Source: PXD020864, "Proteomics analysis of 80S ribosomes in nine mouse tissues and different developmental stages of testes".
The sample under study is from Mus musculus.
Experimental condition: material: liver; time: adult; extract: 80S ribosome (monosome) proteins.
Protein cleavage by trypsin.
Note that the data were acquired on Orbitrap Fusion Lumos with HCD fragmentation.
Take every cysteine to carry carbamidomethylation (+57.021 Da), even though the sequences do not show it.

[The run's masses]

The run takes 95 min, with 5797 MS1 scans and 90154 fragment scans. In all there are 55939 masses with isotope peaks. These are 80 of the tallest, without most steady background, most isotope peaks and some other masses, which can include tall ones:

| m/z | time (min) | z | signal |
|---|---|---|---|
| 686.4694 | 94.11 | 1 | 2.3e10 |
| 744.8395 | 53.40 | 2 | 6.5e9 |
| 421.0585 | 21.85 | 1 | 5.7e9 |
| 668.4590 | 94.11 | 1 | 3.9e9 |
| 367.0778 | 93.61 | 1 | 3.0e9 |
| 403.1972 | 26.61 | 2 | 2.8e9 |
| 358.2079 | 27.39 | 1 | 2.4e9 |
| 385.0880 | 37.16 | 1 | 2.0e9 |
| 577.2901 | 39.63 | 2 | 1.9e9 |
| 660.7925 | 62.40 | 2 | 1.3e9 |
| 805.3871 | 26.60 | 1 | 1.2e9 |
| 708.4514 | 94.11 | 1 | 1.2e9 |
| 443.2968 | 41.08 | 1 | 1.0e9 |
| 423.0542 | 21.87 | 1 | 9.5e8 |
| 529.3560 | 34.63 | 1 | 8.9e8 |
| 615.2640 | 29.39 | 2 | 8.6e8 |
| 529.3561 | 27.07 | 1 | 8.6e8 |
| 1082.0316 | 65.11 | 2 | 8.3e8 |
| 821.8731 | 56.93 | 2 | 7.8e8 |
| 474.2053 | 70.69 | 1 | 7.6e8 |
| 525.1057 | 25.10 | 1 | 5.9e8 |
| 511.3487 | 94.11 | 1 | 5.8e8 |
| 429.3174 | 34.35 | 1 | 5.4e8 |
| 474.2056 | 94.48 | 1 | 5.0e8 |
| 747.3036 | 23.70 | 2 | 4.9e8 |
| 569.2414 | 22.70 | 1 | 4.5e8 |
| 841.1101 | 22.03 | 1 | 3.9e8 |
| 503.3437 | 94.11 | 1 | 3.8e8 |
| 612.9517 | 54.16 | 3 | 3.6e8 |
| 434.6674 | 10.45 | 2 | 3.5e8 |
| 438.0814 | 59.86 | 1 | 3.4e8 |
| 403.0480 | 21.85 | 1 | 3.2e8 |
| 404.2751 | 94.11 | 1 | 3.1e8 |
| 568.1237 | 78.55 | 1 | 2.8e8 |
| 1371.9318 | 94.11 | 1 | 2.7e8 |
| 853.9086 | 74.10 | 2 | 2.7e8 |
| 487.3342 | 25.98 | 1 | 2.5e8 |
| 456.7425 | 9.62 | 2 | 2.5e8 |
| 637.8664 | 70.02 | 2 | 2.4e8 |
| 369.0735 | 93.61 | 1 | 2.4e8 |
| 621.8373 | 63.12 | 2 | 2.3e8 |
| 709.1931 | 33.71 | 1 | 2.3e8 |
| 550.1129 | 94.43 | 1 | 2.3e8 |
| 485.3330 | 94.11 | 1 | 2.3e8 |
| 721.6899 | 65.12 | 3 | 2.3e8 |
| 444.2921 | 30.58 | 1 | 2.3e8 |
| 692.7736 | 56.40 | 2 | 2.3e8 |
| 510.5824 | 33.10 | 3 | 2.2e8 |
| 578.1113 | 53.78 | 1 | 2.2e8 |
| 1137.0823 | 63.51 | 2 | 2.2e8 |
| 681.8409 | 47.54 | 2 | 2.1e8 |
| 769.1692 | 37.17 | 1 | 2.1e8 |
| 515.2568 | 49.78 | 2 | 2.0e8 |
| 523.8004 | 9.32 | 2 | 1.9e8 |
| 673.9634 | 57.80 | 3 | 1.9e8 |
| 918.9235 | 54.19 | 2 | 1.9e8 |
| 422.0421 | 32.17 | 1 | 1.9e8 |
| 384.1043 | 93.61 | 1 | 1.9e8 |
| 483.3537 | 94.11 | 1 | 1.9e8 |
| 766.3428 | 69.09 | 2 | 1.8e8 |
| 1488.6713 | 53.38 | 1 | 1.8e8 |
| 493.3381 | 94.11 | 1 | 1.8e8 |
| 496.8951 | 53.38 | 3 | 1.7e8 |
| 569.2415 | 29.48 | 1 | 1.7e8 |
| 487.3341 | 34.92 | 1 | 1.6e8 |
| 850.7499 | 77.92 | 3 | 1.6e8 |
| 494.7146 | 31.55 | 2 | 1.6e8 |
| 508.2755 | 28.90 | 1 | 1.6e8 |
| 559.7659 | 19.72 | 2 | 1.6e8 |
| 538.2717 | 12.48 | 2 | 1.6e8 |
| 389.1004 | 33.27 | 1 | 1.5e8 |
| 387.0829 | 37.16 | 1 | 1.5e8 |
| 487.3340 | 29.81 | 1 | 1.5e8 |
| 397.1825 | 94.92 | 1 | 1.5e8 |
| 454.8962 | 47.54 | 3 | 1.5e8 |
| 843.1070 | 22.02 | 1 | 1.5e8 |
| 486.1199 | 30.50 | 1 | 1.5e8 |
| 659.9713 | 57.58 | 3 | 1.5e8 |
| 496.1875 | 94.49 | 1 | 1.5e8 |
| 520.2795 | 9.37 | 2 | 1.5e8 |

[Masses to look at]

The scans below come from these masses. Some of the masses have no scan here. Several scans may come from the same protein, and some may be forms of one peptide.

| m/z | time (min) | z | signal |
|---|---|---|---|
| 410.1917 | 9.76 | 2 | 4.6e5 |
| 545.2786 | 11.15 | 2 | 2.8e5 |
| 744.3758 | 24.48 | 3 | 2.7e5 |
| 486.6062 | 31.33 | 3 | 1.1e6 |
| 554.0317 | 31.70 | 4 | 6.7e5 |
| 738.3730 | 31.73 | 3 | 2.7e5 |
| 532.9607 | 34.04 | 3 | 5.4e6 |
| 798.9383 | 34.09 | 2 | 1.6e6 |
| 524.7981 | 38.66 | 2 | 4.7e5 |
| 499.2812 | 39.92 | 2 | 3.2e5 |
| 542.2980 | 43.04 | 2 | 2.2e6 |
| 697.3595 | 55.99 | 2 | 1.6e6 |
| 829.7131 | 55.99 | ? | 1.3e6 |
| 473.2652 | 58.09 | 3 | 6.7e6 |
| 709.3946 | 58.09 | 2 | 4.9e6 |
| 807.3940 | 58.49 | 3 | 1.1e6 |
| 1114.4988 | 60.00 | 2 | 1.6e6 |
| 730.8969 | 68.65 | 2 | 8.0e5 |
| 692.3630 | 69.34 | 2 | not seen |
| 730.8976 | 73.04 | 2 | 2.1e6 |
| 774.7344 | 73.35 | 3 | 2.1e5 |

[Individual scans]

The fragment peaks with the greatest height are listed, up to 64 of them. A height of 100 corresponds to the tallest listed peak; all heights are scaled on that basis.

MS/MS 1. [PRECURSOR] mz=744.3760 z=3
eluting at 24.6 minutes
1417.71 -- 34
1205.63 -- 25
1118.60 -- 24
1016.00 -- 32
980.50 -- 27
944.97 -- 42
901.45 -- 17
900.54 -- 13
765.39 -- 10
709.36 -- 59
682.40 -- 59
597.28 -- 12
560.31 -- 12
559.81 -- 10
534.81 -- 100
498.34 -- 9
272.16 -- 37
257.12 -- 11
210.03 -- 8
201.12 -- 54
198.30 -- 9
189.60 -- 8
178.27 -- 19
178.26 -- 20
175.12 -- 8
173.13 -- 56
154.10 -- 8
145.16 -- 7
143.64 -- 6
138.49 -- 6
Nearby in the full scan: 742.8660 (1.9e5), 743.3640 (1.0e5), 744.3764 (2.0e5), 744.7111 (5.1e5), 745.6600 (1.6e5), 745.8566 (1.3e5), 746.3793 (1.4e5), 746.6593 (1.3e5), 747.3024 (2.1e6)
Top hit: SLAASGAQQPDSPGGPQPPGQKR - 90%
Peaks accounted for: 173.13 is a2+; 175.12 is y1+; 201.12 is b2+; 257.12 is internal-QQ; 272.16 is b3+; 559.81 is y11++; 682.40 is y6+; 709.36 is y14++; 901.45 is y18++; 944.97 is y19++; 980.50 is y20++; 1016.00 is y21++; 1118.60 is y11+; 1205.63 is y12+; 1417.71 is y14+

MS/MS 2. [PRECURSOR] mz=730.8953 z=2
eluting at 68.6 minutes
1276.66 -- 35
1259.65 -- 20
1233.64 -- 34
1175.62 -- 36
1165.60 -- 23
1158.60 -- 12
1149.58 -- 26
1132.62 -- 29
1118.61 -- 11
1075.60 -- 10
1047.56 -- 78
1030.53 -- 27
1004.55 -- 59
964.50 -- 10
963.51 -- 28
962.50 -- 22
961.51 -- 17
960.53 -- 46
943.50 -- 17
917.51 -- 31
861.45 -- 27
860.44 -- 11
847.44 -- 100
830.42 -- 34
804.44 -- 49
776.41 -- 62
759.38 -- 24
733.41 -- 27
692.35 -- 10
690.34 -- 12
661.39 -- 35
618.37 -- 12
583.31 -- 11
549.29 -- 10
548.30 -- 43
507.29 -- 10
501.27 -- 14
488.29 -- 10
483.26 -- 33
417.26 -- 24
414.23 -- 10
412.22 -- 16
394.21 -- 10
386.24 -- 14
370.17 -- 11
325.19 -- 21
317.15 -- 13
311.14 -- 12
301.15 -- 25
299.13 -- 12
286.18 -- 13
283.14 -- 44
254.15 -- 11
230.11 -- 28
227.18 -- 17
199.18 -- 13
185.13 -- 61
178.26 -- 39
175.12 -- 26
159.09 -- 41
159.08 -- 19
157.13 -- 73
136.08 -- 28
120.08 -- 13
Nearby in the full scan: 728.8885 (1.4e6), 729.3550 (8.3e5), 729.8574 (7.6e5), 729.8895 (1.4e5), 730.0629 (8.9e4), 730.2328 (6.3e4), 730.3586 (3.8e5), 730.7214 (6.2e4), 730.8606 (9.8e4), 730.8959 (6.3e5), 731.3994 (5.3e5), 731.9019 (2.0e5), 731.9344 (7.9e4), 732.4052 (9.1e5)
Top hit: AITGASLADIMAK[Carbamyl]R - 90%
Peaks accounted for: 157.13 is a2+; 159.08 is internal-TG; 175.12 is y1+; 185.13 is b2+; 230.11 is internal-TGA; 286.18 is b3+; 317.15 is internal-TGAS; 325.19 is b4-H2O+; 386.24 is a5+; 414.23 is b5+; 417.26 is y3+; 483.26 is b6-H2O+; 501.27 is b6+; 548.30 is y4+; 661.39 is y5+; 759.38 is y6-NH3+; 776.41 is y6+; 830.42 is y7-NH3+; 847.44 is y7+; 943.50 is y8-NH3+; 960.53 is y8+; 1030.53 is y9-NH3+; 1047.56 is y9+; 1118.61 is y10+; 1158.60 is y11-NH3+; 1175.62 is y11+; 1259.65 is y12-NH3+; 1276.66 is y12+

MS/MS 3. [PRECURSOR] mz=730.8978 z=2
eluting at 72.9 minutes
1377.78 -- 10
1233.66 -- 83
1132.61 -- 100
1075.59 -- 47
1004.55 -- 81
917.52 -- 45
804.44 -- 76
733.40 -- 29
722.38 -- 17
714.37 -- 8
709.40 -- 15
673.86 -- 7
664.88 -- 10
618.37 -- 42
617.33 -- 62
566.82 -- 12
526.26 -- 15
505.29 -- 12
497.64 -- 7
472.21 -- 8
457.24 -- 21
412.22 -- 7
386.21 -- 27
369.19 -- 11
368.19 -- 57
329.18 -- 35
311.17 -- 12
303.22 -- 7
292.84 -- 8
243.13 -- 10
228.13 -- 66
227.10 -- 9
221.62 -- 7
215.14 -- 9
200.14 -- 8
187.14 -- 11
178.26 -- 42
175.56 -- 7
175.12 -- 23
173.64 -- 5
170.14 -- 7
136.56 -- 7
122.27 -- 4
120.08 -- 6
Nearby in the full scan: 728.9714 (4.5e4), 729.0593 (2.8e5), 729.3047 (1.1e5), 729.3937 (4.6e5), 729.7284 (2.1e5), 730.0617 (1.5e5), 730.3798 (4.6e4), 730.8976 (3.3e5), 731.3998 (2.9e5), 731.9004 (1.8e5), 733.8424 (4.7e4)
Top hit: [Carbamyl]-AITGASLADIMAKR - 90%
Peaks accounted for: 175.12 is y1+; 187.14 is internal-IT-CO; 200.14 is a2+; 215.14 is internal-IT; 228.13 is b2+; 303.22 is y2+; 311.17 is b3-H2O+; 329.18 is b3+; 368.19 is b4-H2O+; 386.21 is b4+; 457.24 is b5+; 505.29 is y4+; 526.26 is b6-H2O+; 566.82 is y11++; 617.33 is y12++; 618.37 is y5+; 664.88 is y13-H2O++; 722.38 is precursor-NH3++; 733.40 is y6+; 804.44 is y7+; 917.52 is y8+; 1004.55 is y9+; 1075.59 is y10+; 1132.61 is y11+; 1233.66 is y12+

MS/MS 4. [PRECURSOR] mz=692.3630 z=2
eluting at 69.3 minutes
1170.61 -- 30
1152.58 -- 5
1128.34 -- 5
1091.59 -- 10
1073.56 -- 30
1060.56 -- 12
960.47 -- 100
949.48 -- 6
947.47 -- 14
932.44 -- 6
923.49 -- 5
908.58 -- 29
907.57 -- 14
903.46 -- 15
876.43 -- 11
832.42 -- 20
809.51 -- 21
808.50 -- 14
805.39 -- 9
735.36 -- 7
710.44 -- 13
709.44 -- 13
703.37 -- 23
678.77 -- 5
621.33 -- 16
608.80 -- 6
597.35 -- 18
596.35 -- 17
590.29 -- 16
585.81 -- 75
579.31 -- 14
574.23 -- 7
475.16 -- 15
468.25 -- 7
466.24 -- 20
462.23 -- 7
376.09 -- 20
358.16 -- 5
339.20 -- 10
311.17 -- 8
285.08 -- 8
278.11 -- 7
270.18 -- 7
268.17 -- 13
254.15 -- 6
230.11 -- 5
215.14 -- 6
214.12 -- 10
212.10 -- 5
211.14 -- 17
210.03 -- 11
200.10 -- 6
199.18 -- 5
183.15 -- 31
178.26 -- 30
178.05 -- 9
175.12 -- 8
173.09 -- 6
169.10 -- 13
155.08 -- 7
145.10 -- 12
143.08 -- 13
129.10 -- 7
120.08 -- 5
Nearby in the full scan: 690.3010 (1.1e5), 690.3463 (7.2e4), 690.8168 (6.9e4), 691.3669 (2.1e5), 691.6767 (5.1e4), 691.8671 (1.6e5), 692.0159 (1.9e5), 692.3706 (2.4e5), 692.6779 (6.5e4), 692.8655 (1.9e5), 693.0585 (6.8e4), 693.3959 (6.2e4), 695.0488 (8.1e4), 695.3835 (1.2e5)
Top hit: [Carbamyl]-VAPLGAELQESAR - 85%; anything else - 15%
Peaks accounted for: 143.08 is b1+; 169.10 is internal-AP; 175.12 is y1+; 183.15 is internal-PL-CO; 211.14 is internal-PL; 214.12 is b2+; 268.17 is internal-PLG; 311.17 is b3+; 339.20 is internal-APLG; 462.23 is y4+; 585.81 is y11++; 590.29 is y5+; 621.33 is y12++; 703.37 is y6+; 832.42 is y7+; 903.46 is y8+; 960.47 is y9+; 1073.56 is y10+; 1170.61 is y11+

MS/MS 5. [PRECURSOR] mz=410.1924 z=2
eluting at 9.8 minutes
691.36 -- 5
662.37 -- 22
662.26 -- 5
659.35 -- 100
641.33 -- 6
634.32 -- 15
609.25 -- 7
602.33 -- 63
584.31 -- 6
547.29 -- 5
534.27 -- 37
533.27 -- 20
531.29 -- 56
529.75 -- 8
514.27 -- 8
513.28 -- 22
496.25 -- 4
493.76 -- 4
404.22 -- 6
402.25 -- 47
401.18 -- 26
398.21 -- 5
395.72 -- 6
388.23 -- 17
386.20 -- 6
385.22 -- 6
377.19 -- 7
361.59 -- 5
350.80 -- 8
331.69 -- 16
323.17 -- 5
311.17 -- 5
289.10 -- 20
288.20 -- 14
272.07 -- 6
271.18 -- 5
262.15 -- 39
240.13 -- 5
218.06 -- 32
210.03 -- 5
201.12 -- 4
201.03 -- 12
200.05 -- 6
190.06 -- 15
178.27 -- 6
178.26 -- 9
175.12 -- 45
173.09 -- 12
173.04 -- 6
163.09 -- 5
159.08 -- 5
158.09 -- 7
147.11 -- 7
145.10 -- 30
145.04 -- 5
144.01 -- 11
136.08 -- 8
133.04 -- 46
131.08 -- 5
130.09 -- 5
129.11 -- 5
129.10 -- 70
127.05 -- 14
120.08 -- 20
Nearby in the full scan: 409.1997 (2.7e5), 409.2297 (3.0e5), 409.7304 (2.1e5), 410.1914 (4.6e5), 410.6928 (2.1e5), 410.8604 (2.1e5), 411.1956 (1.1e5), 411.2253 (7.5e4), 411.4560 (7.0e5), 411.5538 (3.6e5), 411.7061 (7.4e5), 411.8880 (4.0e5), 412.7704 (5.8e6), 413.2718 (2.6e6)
Top hit: CGAENIR - 99%
Peaks accounted for: 129.11 is imm R; 133.04 is a1+; 158.09 is y1-NH3+; 175.12 is y1+; 190.06 is a2+; 200.05 is b2-H2O+; 218.06 is b2+; 271.18 is y2-NH3+; 288.20 is y2+; 289.10 is b3+; 385.22 is y3-NH3+; 402.25 is y3+; 513.28 is y4-H2O+; 531.29 is y4+; 584.31 is y5-H2O+; 602.33 is y5+; 641.33 is y6-H2O+; 659.35 is y6+

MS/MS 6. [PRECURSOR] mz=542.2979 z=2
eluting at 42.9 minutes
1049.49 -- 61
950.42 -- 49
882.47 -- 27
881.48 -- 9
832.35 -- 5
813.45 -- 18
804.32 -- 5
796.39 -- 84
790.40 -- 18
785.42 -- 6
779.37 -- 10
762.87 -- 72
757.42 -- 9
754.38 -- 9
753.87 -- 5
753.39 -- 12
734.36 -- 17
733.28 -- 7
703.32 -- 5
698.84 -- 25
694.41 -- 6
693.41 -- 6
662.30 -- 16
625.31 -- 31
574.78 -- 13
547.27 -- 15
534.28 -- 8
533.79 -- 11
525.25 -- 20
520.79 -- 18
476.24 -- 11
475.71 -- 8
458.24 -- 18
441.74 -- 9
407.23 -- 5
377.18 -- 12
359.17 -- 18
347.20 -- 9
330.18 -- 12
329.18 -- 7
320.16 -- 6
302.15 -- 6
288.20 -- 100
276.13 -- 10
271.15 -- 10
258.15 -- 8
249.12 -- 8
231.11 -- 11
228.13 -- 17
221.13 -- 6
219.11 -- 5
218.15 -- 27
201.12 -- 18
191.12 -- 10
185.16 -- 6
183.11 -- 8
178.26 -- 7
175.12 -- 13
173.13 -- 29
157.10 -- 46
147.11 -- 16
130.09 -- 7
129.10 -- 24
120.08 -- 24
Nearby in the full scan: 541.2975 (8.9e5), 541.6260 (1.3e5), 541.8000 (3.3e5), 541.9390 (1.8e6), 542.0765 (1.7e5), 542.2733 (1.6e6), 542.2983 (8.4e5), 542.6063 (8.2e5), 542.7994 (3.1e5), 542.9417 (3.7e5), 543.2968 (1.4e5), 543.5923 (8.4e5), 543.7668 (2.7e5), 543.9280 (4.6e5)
Top hit: unassigned

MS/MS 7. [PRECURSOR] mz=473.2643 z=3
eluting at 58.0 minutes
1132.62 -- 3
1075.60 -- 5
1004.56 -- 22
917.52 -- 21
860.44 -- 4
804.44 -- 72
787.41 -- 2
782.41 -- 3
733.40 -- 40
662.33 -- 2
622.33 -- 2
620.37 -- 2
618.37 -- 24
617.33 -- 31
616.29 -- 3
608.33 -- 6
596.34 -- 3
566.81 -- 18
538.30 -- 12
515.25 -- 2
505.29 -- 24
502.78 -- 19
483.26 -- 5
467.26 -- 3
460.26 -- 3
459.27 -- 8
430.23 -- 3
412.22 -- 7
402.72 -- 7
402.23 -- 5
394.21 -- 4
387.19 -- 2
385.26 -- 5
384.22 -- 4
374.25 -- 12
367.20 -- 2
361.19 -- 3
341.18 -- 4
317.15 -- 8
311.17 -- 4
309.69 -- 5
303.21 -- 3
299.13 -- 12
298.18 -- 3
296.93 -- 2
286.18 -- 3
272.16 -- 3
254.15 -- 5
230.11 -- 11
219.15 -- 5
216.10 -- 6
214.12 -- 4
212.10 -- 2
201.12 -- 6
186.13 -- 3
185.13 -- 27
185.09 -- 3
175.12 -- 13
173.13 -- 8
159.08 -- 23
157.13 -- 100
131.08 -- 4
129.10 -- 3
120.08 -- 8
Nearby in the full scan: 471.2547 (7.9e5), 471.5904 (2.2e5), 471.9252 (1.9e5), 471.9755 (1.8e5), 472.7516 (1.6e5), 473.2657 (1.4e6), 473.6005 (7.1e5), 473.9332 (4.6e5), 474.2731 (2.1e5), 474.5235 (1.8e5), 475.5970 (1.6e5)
Relative to scan 2, the neutral mass is about 43.00 Da lighter. Shared peaks include that scan's b2+, b3+ and y1+. Shifted by that mass: scan 2's y3+ to 374.25, y4+ to 505.29, y5+ to 618.37, y6+ to 733.40, y7+ to 804.44.
Top hit: AITGASLADIMAKR - 99%
Peaks accounted for: 131.08 is internal-TG-CO; 157.13 is a2+; 159.08 is internal-TG; 173.13 is internal-SL-CO; 175.12 is y1+; 185.13 is b2+; 201.12 is internal-SL; 212.10 is internal-TGA-H2O; 216.10 is internal-GAS; 230.11 is internal-TGA; 254.15 is internal-ITG-H2O; 272.16 is internal-ITG; 286.18 is b3+; 303.21 is y2+; 309.69 is y5++; 317.15 is internal-TGAS; 367.20 is y6++; 374.25 is y3+; 387.19 is internal-SLAD; 394.21 is y7-NH3++; 402.72 is y7++; 459.27 is y8++; 467.26 is precursor-H2O+++; 483.26 is b6-H2O+; 502.78 is y9++; 505.29 is y4+; 538.30 is y10++; 566.81 is y11++; 596.34 is b7-H2O+; 608.33 is y12-H2O++; 617.33 is y12++; 618.37 is y5+; 733.40 is y6+; 782.41 is b9-H2O+; 787.41 is y7-NH3+; 804.44 is y7+; 917.52 is y8+; 1004.56 is y9+; 1075.60 is y10+; 1132.62 is y11+

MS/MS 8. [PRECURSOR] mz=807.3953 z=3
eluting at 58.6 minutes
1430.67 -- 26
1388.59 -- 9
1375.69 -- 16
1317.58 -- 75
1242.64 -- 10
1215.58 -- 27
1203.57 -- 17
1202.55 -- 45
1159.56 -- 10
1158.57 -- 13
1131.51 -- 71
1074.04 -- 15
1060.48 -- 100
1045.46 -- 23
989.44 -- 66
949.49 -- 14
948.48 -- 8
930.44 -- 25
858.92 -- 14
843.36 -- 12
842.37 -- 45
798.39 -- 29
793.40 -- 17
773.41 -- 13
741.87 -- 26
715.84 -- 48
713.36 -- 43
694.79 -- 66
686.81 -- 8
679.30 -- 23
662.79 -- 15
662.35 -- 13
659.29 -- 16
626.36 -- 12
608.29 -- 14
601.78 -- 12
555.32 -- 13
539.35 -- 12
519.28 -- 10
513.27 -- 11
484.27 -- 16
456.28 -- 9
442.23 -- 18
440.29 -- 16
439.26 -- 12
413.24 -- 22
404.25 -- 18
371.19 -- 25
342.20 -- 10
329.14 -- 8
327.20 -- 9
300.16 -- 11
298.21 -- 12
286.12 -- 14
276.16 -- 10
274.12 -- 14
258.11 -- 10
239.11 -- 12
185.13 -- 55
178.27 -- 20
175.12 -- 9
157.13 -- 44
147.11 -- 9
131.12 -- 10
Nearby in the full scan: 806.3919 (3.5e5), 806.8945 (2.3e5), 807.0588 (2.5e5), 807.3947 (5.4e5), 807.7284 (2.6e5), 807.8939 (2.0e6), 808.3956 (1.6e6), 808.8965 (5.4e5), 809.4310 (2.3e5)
Top hit: LCSTQLSLNCPLCVNPVCRK with an M+1 precursor - 60%; anything else - 40%
Peaks accounted for: 147.11 is y1+; 274.12 is b2+; 773.41 is y6+; 858.92 is y14++; 1242.64 is y10+

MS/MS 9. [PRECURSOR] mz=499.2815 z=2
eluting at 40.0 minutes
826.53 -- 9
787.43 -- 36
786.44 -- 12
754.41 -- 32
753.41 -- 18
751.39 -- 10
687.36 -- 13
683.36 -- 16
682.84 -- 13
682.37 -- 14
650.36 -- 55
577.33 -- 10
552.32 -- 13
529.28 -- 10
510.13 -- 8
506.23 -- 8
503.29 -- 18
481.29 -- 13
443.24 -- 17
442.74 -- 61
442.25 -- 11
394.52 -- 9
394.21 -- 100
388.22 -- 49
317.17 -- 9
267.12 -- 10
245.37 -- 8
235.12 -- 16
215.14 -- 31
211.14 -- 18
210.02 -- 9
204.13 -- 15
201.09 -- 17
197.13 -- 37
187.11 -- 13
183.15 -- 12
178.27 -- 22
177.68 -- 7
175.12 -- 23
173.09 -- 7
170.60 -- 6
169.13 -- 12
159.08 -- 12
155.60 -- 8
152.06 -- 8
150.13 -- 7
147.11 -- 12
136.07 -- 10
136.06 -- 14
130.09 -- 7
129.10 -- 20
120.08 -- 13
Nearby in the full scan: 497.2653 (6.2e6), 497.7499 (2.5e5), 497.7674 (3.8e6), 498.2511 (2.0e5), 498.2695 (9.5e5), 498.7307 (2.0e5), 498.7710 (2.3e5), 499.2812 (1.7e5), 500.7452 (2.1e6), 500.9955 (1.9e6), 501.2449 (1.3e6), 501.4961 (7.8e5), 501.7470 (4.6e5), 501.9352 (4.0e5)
Top hit: LPHFQLSR - 85%; anything else - 15%
Peaks accounted for: 120.08 is imm F; 175.12 is y1+; 183.15 is a2+; 211.14 is b2+; 317.17 is y5-NH3++; 394.21 is y6++; 442.74 is y7++; 503.29 is y4+; 650.36 is y5+; 787.43 is y6+

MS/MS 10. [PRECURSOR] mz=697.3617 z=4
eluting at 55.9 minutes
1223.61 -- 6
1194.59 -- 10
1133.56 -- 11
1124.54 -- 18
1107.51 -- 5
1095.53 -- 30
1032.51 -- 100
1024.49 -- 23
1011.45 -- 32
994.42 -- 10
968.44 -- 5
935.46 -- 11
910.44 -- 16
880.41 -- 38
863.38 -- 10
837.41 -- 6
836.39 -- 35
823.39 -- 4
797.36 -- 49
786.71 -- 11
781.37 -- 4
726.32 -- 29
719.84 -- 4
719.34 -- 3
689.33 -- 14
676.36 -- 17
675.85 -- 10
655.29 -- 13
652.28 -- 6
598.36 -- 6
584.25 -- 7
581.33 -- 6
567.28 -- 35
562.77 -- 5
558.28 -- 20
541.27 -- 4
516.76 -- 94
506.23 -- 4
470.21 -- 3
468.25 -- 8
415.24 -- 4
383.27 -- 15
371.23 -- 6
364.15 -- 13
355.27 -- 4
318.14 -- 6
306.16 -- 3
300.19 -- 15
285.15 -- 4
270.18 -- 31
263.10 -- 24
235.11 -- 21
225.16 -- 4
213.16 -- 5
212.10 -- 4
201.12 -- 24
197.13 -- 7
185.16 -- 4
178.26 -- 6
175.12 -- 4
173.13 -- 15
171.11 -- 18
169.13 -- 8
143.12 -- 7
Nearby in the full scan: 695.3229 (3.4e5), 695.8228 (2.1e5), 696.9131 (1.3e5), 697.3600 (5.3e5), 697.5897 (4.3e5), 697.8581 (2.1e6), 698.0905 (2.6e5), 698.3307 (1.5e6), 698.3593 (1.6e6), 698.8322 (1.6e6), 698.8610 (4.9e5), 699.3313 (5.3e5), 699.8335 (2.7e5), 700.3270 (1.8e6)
Top hit: no peptide assigned

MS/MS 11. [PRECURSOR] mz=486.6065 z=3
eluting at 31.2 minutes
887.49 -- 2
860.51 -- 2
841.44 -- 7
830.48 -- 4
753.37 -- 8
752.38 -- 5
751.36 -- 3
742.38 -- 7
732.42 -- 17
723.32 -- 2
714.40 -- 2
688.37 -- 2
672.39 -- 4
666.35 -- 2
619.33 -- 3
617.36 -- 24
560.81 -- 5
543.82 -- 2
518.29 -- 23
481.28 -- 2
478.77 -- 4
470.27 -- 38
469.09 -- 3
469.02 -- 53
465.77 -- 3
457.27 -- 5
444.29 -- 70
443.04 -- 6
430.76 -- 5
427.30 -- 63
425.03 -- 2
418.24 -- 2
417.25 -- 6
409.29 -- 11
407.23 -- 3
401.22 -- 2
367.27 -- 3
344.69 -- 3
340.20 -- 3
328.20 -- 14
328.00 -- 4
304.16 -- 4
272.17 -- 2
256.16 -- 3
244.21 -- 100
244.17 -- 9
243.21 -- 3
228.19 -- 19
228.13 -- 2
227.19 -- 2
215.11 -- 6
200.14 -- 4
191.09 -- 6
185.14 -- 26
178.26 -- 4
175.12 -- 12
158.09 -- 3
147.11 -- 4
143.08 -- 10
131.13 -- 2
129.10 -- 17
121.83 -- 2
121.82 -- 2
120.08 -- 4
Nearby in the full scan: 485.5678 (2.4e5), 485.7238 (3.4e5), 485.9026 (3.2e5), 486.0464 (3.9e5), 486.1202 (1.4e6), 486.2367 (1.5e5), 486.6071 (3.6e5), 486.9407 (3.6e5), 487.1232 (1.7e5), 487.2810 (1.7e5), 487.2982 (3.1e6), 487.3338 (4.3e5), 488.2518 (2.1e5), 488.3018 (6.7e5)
Top hit: no confident match

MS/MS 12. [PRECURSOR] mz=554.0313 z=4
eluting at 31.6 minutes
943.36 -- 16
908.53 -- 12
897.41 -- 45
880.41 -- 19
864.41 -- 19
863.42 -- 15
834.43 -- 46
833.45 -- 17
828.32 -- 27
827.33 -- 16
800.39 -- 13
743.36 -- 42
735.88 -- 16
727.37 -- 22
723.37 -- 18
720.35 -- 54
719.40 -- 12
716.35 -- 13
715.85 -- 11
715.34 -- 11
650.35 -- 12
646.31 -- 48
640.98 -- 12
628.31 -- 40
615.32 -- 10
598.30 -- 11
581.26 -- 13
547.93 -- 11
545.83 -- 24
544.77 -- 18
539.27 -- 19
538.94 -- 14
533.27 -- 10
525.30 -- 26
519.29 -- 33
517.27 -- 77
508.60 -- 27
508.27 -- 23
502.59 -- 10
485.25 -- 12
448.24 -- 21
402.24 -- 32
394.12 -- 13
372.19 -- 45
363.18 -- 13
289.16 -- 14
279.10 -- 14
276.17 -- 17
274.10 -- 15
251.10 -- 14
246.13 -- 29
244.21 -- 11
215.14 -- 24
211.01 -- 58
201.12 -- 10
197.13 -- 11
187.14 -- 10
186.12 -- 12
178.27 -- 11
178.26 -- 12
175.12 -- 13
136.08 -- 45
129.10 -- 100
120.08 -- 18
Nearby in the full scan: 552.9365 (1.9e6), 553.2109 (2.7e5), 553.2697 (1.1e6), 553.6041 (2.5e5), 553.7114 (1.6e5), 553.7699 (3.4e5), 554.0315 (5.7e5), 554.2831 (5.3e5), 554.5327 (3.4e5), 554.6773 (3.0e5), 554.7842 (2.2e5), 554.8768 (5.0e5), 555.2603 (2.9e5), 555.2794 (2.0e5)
Top hit: KFPGIKHEYQANGPEDLNR - 99%
Peaks accounted for: 120.08 is imm F; 136.08 is imm Y; 175.12 is y1+; 276.17 is b2+; 289.16 is y2+; 363.18 is y6-H2O++; 372.19 is y6++; 402.24 is y3+; 517.27 is y4+; 628.31 is y5-H2O+; 646.31 is y5+; 650.35 is b11++; 727.37 is b13-NH3++; 735.88 is b13++; 743.36 is y6+; 800.39 is y7+; 897.41 is y8-NH3+

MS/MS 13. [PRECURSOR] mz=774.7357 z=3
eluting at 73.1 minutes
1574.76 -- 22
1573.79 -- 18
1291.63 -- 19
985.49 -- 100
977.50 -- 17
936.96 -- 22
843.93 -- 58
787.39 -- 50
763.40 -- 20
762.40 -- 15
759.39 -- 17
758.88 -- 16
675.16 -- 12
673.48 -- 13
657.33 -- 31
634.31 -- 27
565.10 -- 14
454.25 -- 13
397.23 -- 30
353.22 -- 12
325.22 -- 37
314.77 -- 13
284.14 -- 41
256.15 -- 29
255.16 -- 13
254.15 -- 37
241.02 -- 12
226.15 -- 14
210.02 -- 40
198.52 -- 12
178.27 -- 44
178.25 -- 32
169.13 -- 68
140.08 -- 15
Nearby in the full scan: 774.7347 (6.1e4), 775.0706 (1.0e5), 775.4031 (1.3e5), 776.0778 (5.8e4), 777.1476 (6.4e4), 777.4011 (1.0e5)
Top hit: VGPVPWLGPQTDEAIKGLCER - 90%
Peaks accounted for: 226.15 is a3+; 254.15 is b3+; 256.15 is internal-PW-CO; 284.14 is internal-PW; 325.22 is a4+; 353.22 is b4+; 397.23 is internal-PWL; 454.25 is internal-PWLG; 758.88 is y13++; 762.40 is y6+; 787.39 is y14++; 843.93 is y15++; 936.96 is y16++; 985.49 is y17++; 1291.63 is y11+; 1573.79 is y14+

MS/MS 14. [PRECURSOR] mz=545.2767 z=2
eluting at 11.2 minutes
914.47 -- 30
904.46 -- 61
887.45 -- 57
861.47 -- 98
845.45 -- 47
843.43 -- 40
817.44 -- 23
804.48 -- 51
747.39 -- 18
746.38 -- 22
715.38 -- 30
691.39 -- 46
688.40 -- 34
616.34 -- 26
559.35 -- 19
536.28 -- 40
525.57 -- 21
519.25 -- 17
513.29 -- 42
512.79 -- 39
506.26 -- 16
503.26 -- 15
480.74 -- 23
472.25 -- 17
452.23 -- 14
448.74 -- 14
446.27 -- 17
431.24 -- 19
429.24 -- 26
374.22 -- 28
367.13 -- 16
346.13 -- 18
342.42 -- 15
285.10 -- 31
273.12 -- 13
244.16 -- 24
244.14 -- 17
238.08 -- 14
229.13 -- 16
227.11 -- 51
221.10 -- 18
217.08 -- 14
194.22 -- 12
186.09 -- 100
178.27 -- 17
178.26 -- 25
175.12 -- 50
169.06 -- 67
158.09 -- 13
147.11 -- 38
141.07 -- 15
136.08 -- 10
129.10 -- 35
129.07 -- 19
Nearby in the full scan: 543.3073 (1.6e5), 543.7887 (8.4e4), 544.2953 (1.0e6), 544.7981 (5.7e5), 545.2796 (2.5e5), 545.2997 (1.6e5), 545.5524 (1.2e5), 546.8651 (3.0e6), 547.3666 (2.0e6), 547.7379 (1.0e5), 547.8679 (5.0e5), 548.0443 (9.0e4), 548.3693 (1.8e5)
Top hit: GQSEEIQK[Carbamyl]K - 90%
Peaks accounted for: 129.10 is y1-H2O+; 147.11 is y1+; 158.09 is a2+; 169.06 is b2-NH3+; 186.09 is b2+; 273.12 is b3+; 346.13 is internal-SEE; 429.24 is y3-NH3+; 446.27 is y3+; 536.28 is precursor-H2O++; 559.35 is y4+; 688.40 is y5+; 817.44 is y6+; 887.45 is y7-NH3+; 904.46 is y7+

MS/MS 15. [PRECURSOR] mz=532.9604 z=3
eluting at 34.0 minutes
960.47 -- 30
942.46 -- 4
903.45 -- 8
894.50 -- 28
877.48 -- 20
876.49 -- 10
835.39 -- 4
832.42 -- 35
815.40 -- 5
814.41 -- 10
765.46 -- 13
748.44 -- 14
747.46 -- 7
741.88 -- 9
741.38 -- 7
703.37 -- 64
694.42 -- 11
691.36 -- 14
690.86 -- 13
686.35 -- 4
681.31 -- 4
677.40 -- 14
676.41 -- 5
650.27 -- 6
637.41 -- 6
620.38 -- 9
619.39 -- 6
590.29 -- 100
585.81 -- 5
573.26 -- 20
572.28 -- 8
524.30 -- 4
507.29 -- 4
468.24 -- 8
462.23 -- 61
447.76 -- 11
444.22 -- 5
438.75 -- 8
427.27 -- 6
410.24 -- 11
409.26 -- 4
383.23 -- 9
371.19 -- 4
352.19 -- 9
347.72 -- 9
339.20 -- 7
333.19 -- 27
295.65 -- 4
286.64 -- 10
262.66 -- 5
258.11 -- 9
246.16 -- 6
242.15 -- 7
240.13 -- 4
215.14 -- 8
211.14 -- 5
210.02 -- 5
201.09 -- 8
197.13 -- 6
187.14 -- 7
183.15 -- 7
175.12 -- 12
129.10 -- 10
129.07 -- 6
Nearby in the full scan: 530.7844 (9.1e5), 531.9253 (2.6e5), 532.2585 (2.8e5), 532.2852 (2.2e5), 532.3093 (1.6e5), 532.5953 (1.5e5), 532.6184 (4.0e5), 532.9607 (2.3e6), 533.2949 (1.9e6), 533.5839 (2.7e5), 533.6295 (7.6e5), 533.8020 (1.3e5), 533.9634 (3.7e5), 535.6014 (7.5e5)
Relative to scan 4, the neutral mass is about 213.15 Da heavier. Recurring here: that scan's y1+, y4+, y5+, y6+, y7+, y8+, y9+ and y11++. Moved by the same mass: that scan's b2+ to 427.27 (b4+ here).
Top hit: QKVAPLGAELQESAR - 99%
Peaks accounted for: 129.07 is internal-GA; 175.12 is y1+; 183.15 is internal-PL-CO; 201.09 is internal-AE; 211.14 is internal-PL; 240.13 is b2-NH3+; 242.15 is internal-LQ; 246.16 is y2+; 258.11 is internal-QE; 262.66 is b5++; 286.64 is y5-H2O++; 295.65 is y5++; 333.19 is y3+; 339.20 is b3-NH3+; 347.72 is b7++; 352.19 is y6++; 371.19 is internal-ELQ; 383.23 is b8++; 409.26 is b4-H2O+; 410.24 is b4-NH3+; 427.27 is b4+; 438.75 is b9-H2O++; 444.22 is y4-H2O+; 447.76 is b9++; 462.23 is y4+; 468.24 is internal-PLGAE; 507.29 is b5-NH3+; 572.28 is y5-H2O+; 573.26 is y5-NH3+; 585.81 is y11++; 590.29 is y5+; 619.39 is b6-H2O+; 620.38 is b6-NH3+; 637.41 is b6+; 676.41 is b7-H2O+; 677.40 is b7-NH3+; 686.35 is y6-NH3+; 694.42 is b7+; 703.37 is y6+; 747.46 is b8-H2O+; 748.44 is b8-NH3+; 765.46 is b8+; 814.41 is y7-H2O+; 815.40 is y7-NH3+; 832.42 is y7+; 876.49 is b9-H2O+; 877.48 is b9-NH3+; 894.50 is b9+; 903.45 is y8+; 942.46 is y9-H2O+; 960.47 is y9+

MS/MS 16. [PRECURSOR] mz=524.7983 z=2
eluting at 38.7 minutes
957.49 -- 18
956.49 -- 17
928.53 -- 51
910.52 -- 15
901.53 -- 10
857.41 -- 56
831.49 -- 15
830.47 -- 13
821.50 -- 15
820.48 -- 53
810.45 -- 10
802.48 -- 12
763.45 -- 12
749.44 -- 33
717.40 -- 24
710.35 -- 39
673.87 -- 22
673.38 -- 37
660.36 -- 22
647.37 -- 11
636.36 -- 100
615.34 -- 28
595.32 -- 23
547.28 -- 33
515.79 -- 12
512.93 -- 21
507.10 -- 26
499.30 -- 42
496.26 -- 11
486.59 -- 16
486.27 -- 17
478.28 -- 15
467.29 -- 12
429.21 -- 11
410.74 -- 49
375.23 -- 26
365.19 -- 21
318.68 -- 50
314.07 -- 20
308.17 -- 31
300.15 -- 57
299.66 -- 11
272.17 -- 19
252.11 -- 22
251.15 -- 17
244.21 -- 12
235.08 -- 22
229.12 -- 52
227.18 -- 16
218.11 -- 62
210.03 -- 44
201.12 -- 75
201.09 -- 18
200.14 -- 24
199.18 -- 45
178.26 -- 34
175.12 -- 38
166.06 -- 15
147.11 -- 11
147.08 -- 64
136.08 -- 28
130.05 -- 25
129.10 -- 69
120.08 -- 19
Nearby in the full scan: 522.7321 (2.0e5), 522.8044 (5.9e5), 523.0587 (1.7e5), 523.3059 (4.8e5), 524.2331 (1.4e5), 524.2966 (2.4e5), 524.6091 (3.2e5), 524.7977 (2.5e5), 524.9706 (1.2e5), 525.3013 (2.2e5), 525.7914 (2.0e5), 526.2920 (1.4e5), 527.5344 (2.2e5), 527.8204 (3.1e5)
Top hit: DIALHLNPR - 98%
Peaks accounted for: 175.12 is y1+; 201.12 is a2+; 229.12 is b2+; 272.17 is y2+; 300.15 is b3+; 318.68 is y5++; 375.23 is y6++; 410.74 is y7++; 467.29 is y8++; 499.30 is y4+; 515.79 is precursor-H2O++; 636.36 is y5+; 749.44 is y6+; 820.48 is y7+
Looks chimeric with: NHLLHVFDEYKR (3+), giving 252.11 is b2+; 365.19 is b3+; 595.32 is y4+; 615.34 is b5+; 710.35 is y5+; 857.41 is y6+; 956.49 is y7+

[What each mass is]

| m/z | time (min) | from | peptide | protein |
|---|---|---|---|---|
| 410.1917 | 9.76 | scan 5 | CGAENIR | Fech |
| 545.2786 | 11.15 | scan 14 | GQSEEIQK[Carbamyl]K | Rpl24 |
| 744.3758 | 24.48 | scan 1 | SLAASGAQQPDSPGGPQPPGQKR | Habp4 |
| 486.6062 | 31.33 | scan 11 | unknown | - |
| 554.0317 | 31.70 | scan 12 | KFPGIKHEYQANGPEDLNR | Dstn |
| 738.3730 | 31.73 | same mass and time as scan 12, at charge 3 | KFPGIKHEYQANGPEDLNR | Dstn |
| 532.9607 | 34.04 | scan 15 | QKVAPLGAELQESAR | Apoa1 |
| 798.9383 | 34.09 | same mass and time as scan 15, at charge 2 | QKVAPLGAELQESAR | Apoa1 |
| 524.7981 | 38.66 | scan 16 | DIALHLNPR | Lgals8 (or a close relative) |
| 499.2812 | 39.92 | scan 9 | LPHFQLSR | Tmem33 |
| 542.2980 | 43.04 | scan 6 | unknown | - |
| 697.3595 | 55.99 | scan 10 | unknown | - |
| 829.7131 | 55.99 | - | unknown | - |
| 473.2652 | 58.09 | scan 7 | AITGASLADIMAKR | Rpl24 |
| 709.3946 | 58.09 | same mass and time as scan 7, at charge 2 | AITGASLADIMAKR | Rpl24 |
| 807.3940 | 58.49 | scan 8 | LCSTQLSLNCPLCVNPVCRK with an M+1 precursor (uncertain) | Fech, if the peptide is right |
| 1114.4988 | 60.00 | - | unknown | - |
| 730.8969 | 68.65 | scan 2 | AITGASLADIMAK[Carbamyl]R | Rpl24 |
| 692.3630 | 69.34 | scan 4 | [Carbamyl]-VAPLGAELQESAR | Apoa1 |
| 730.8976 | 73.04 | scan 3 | [Carbamyl]-AITGASLADIMAKR | Rpl24 |
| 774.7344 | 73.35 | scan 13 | VGPVPWLGPQTDEAIKGLCER | Fech |

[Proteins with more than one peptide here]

- Scans 2, 3, 7 and 14: 2 peptides of Large ribosomal subunit protein eL24 (Rpl24, Q8BP67). These scans cover residues 62-70 and 81-94 of its 157 residues.
- Scans 4 and 15: 2 peptides of Apolipoprotein A-I (Apoa1, Q00623). These scans cover residues 140-154 of its 264 residues.
- Scans 5 and 13: 2 peptides of Ferrochelatase, mitochondrial (Fech, P22315). These scans cover residues 304-324 and 359-365 of its 422 residues. Scan 8 may belong here too.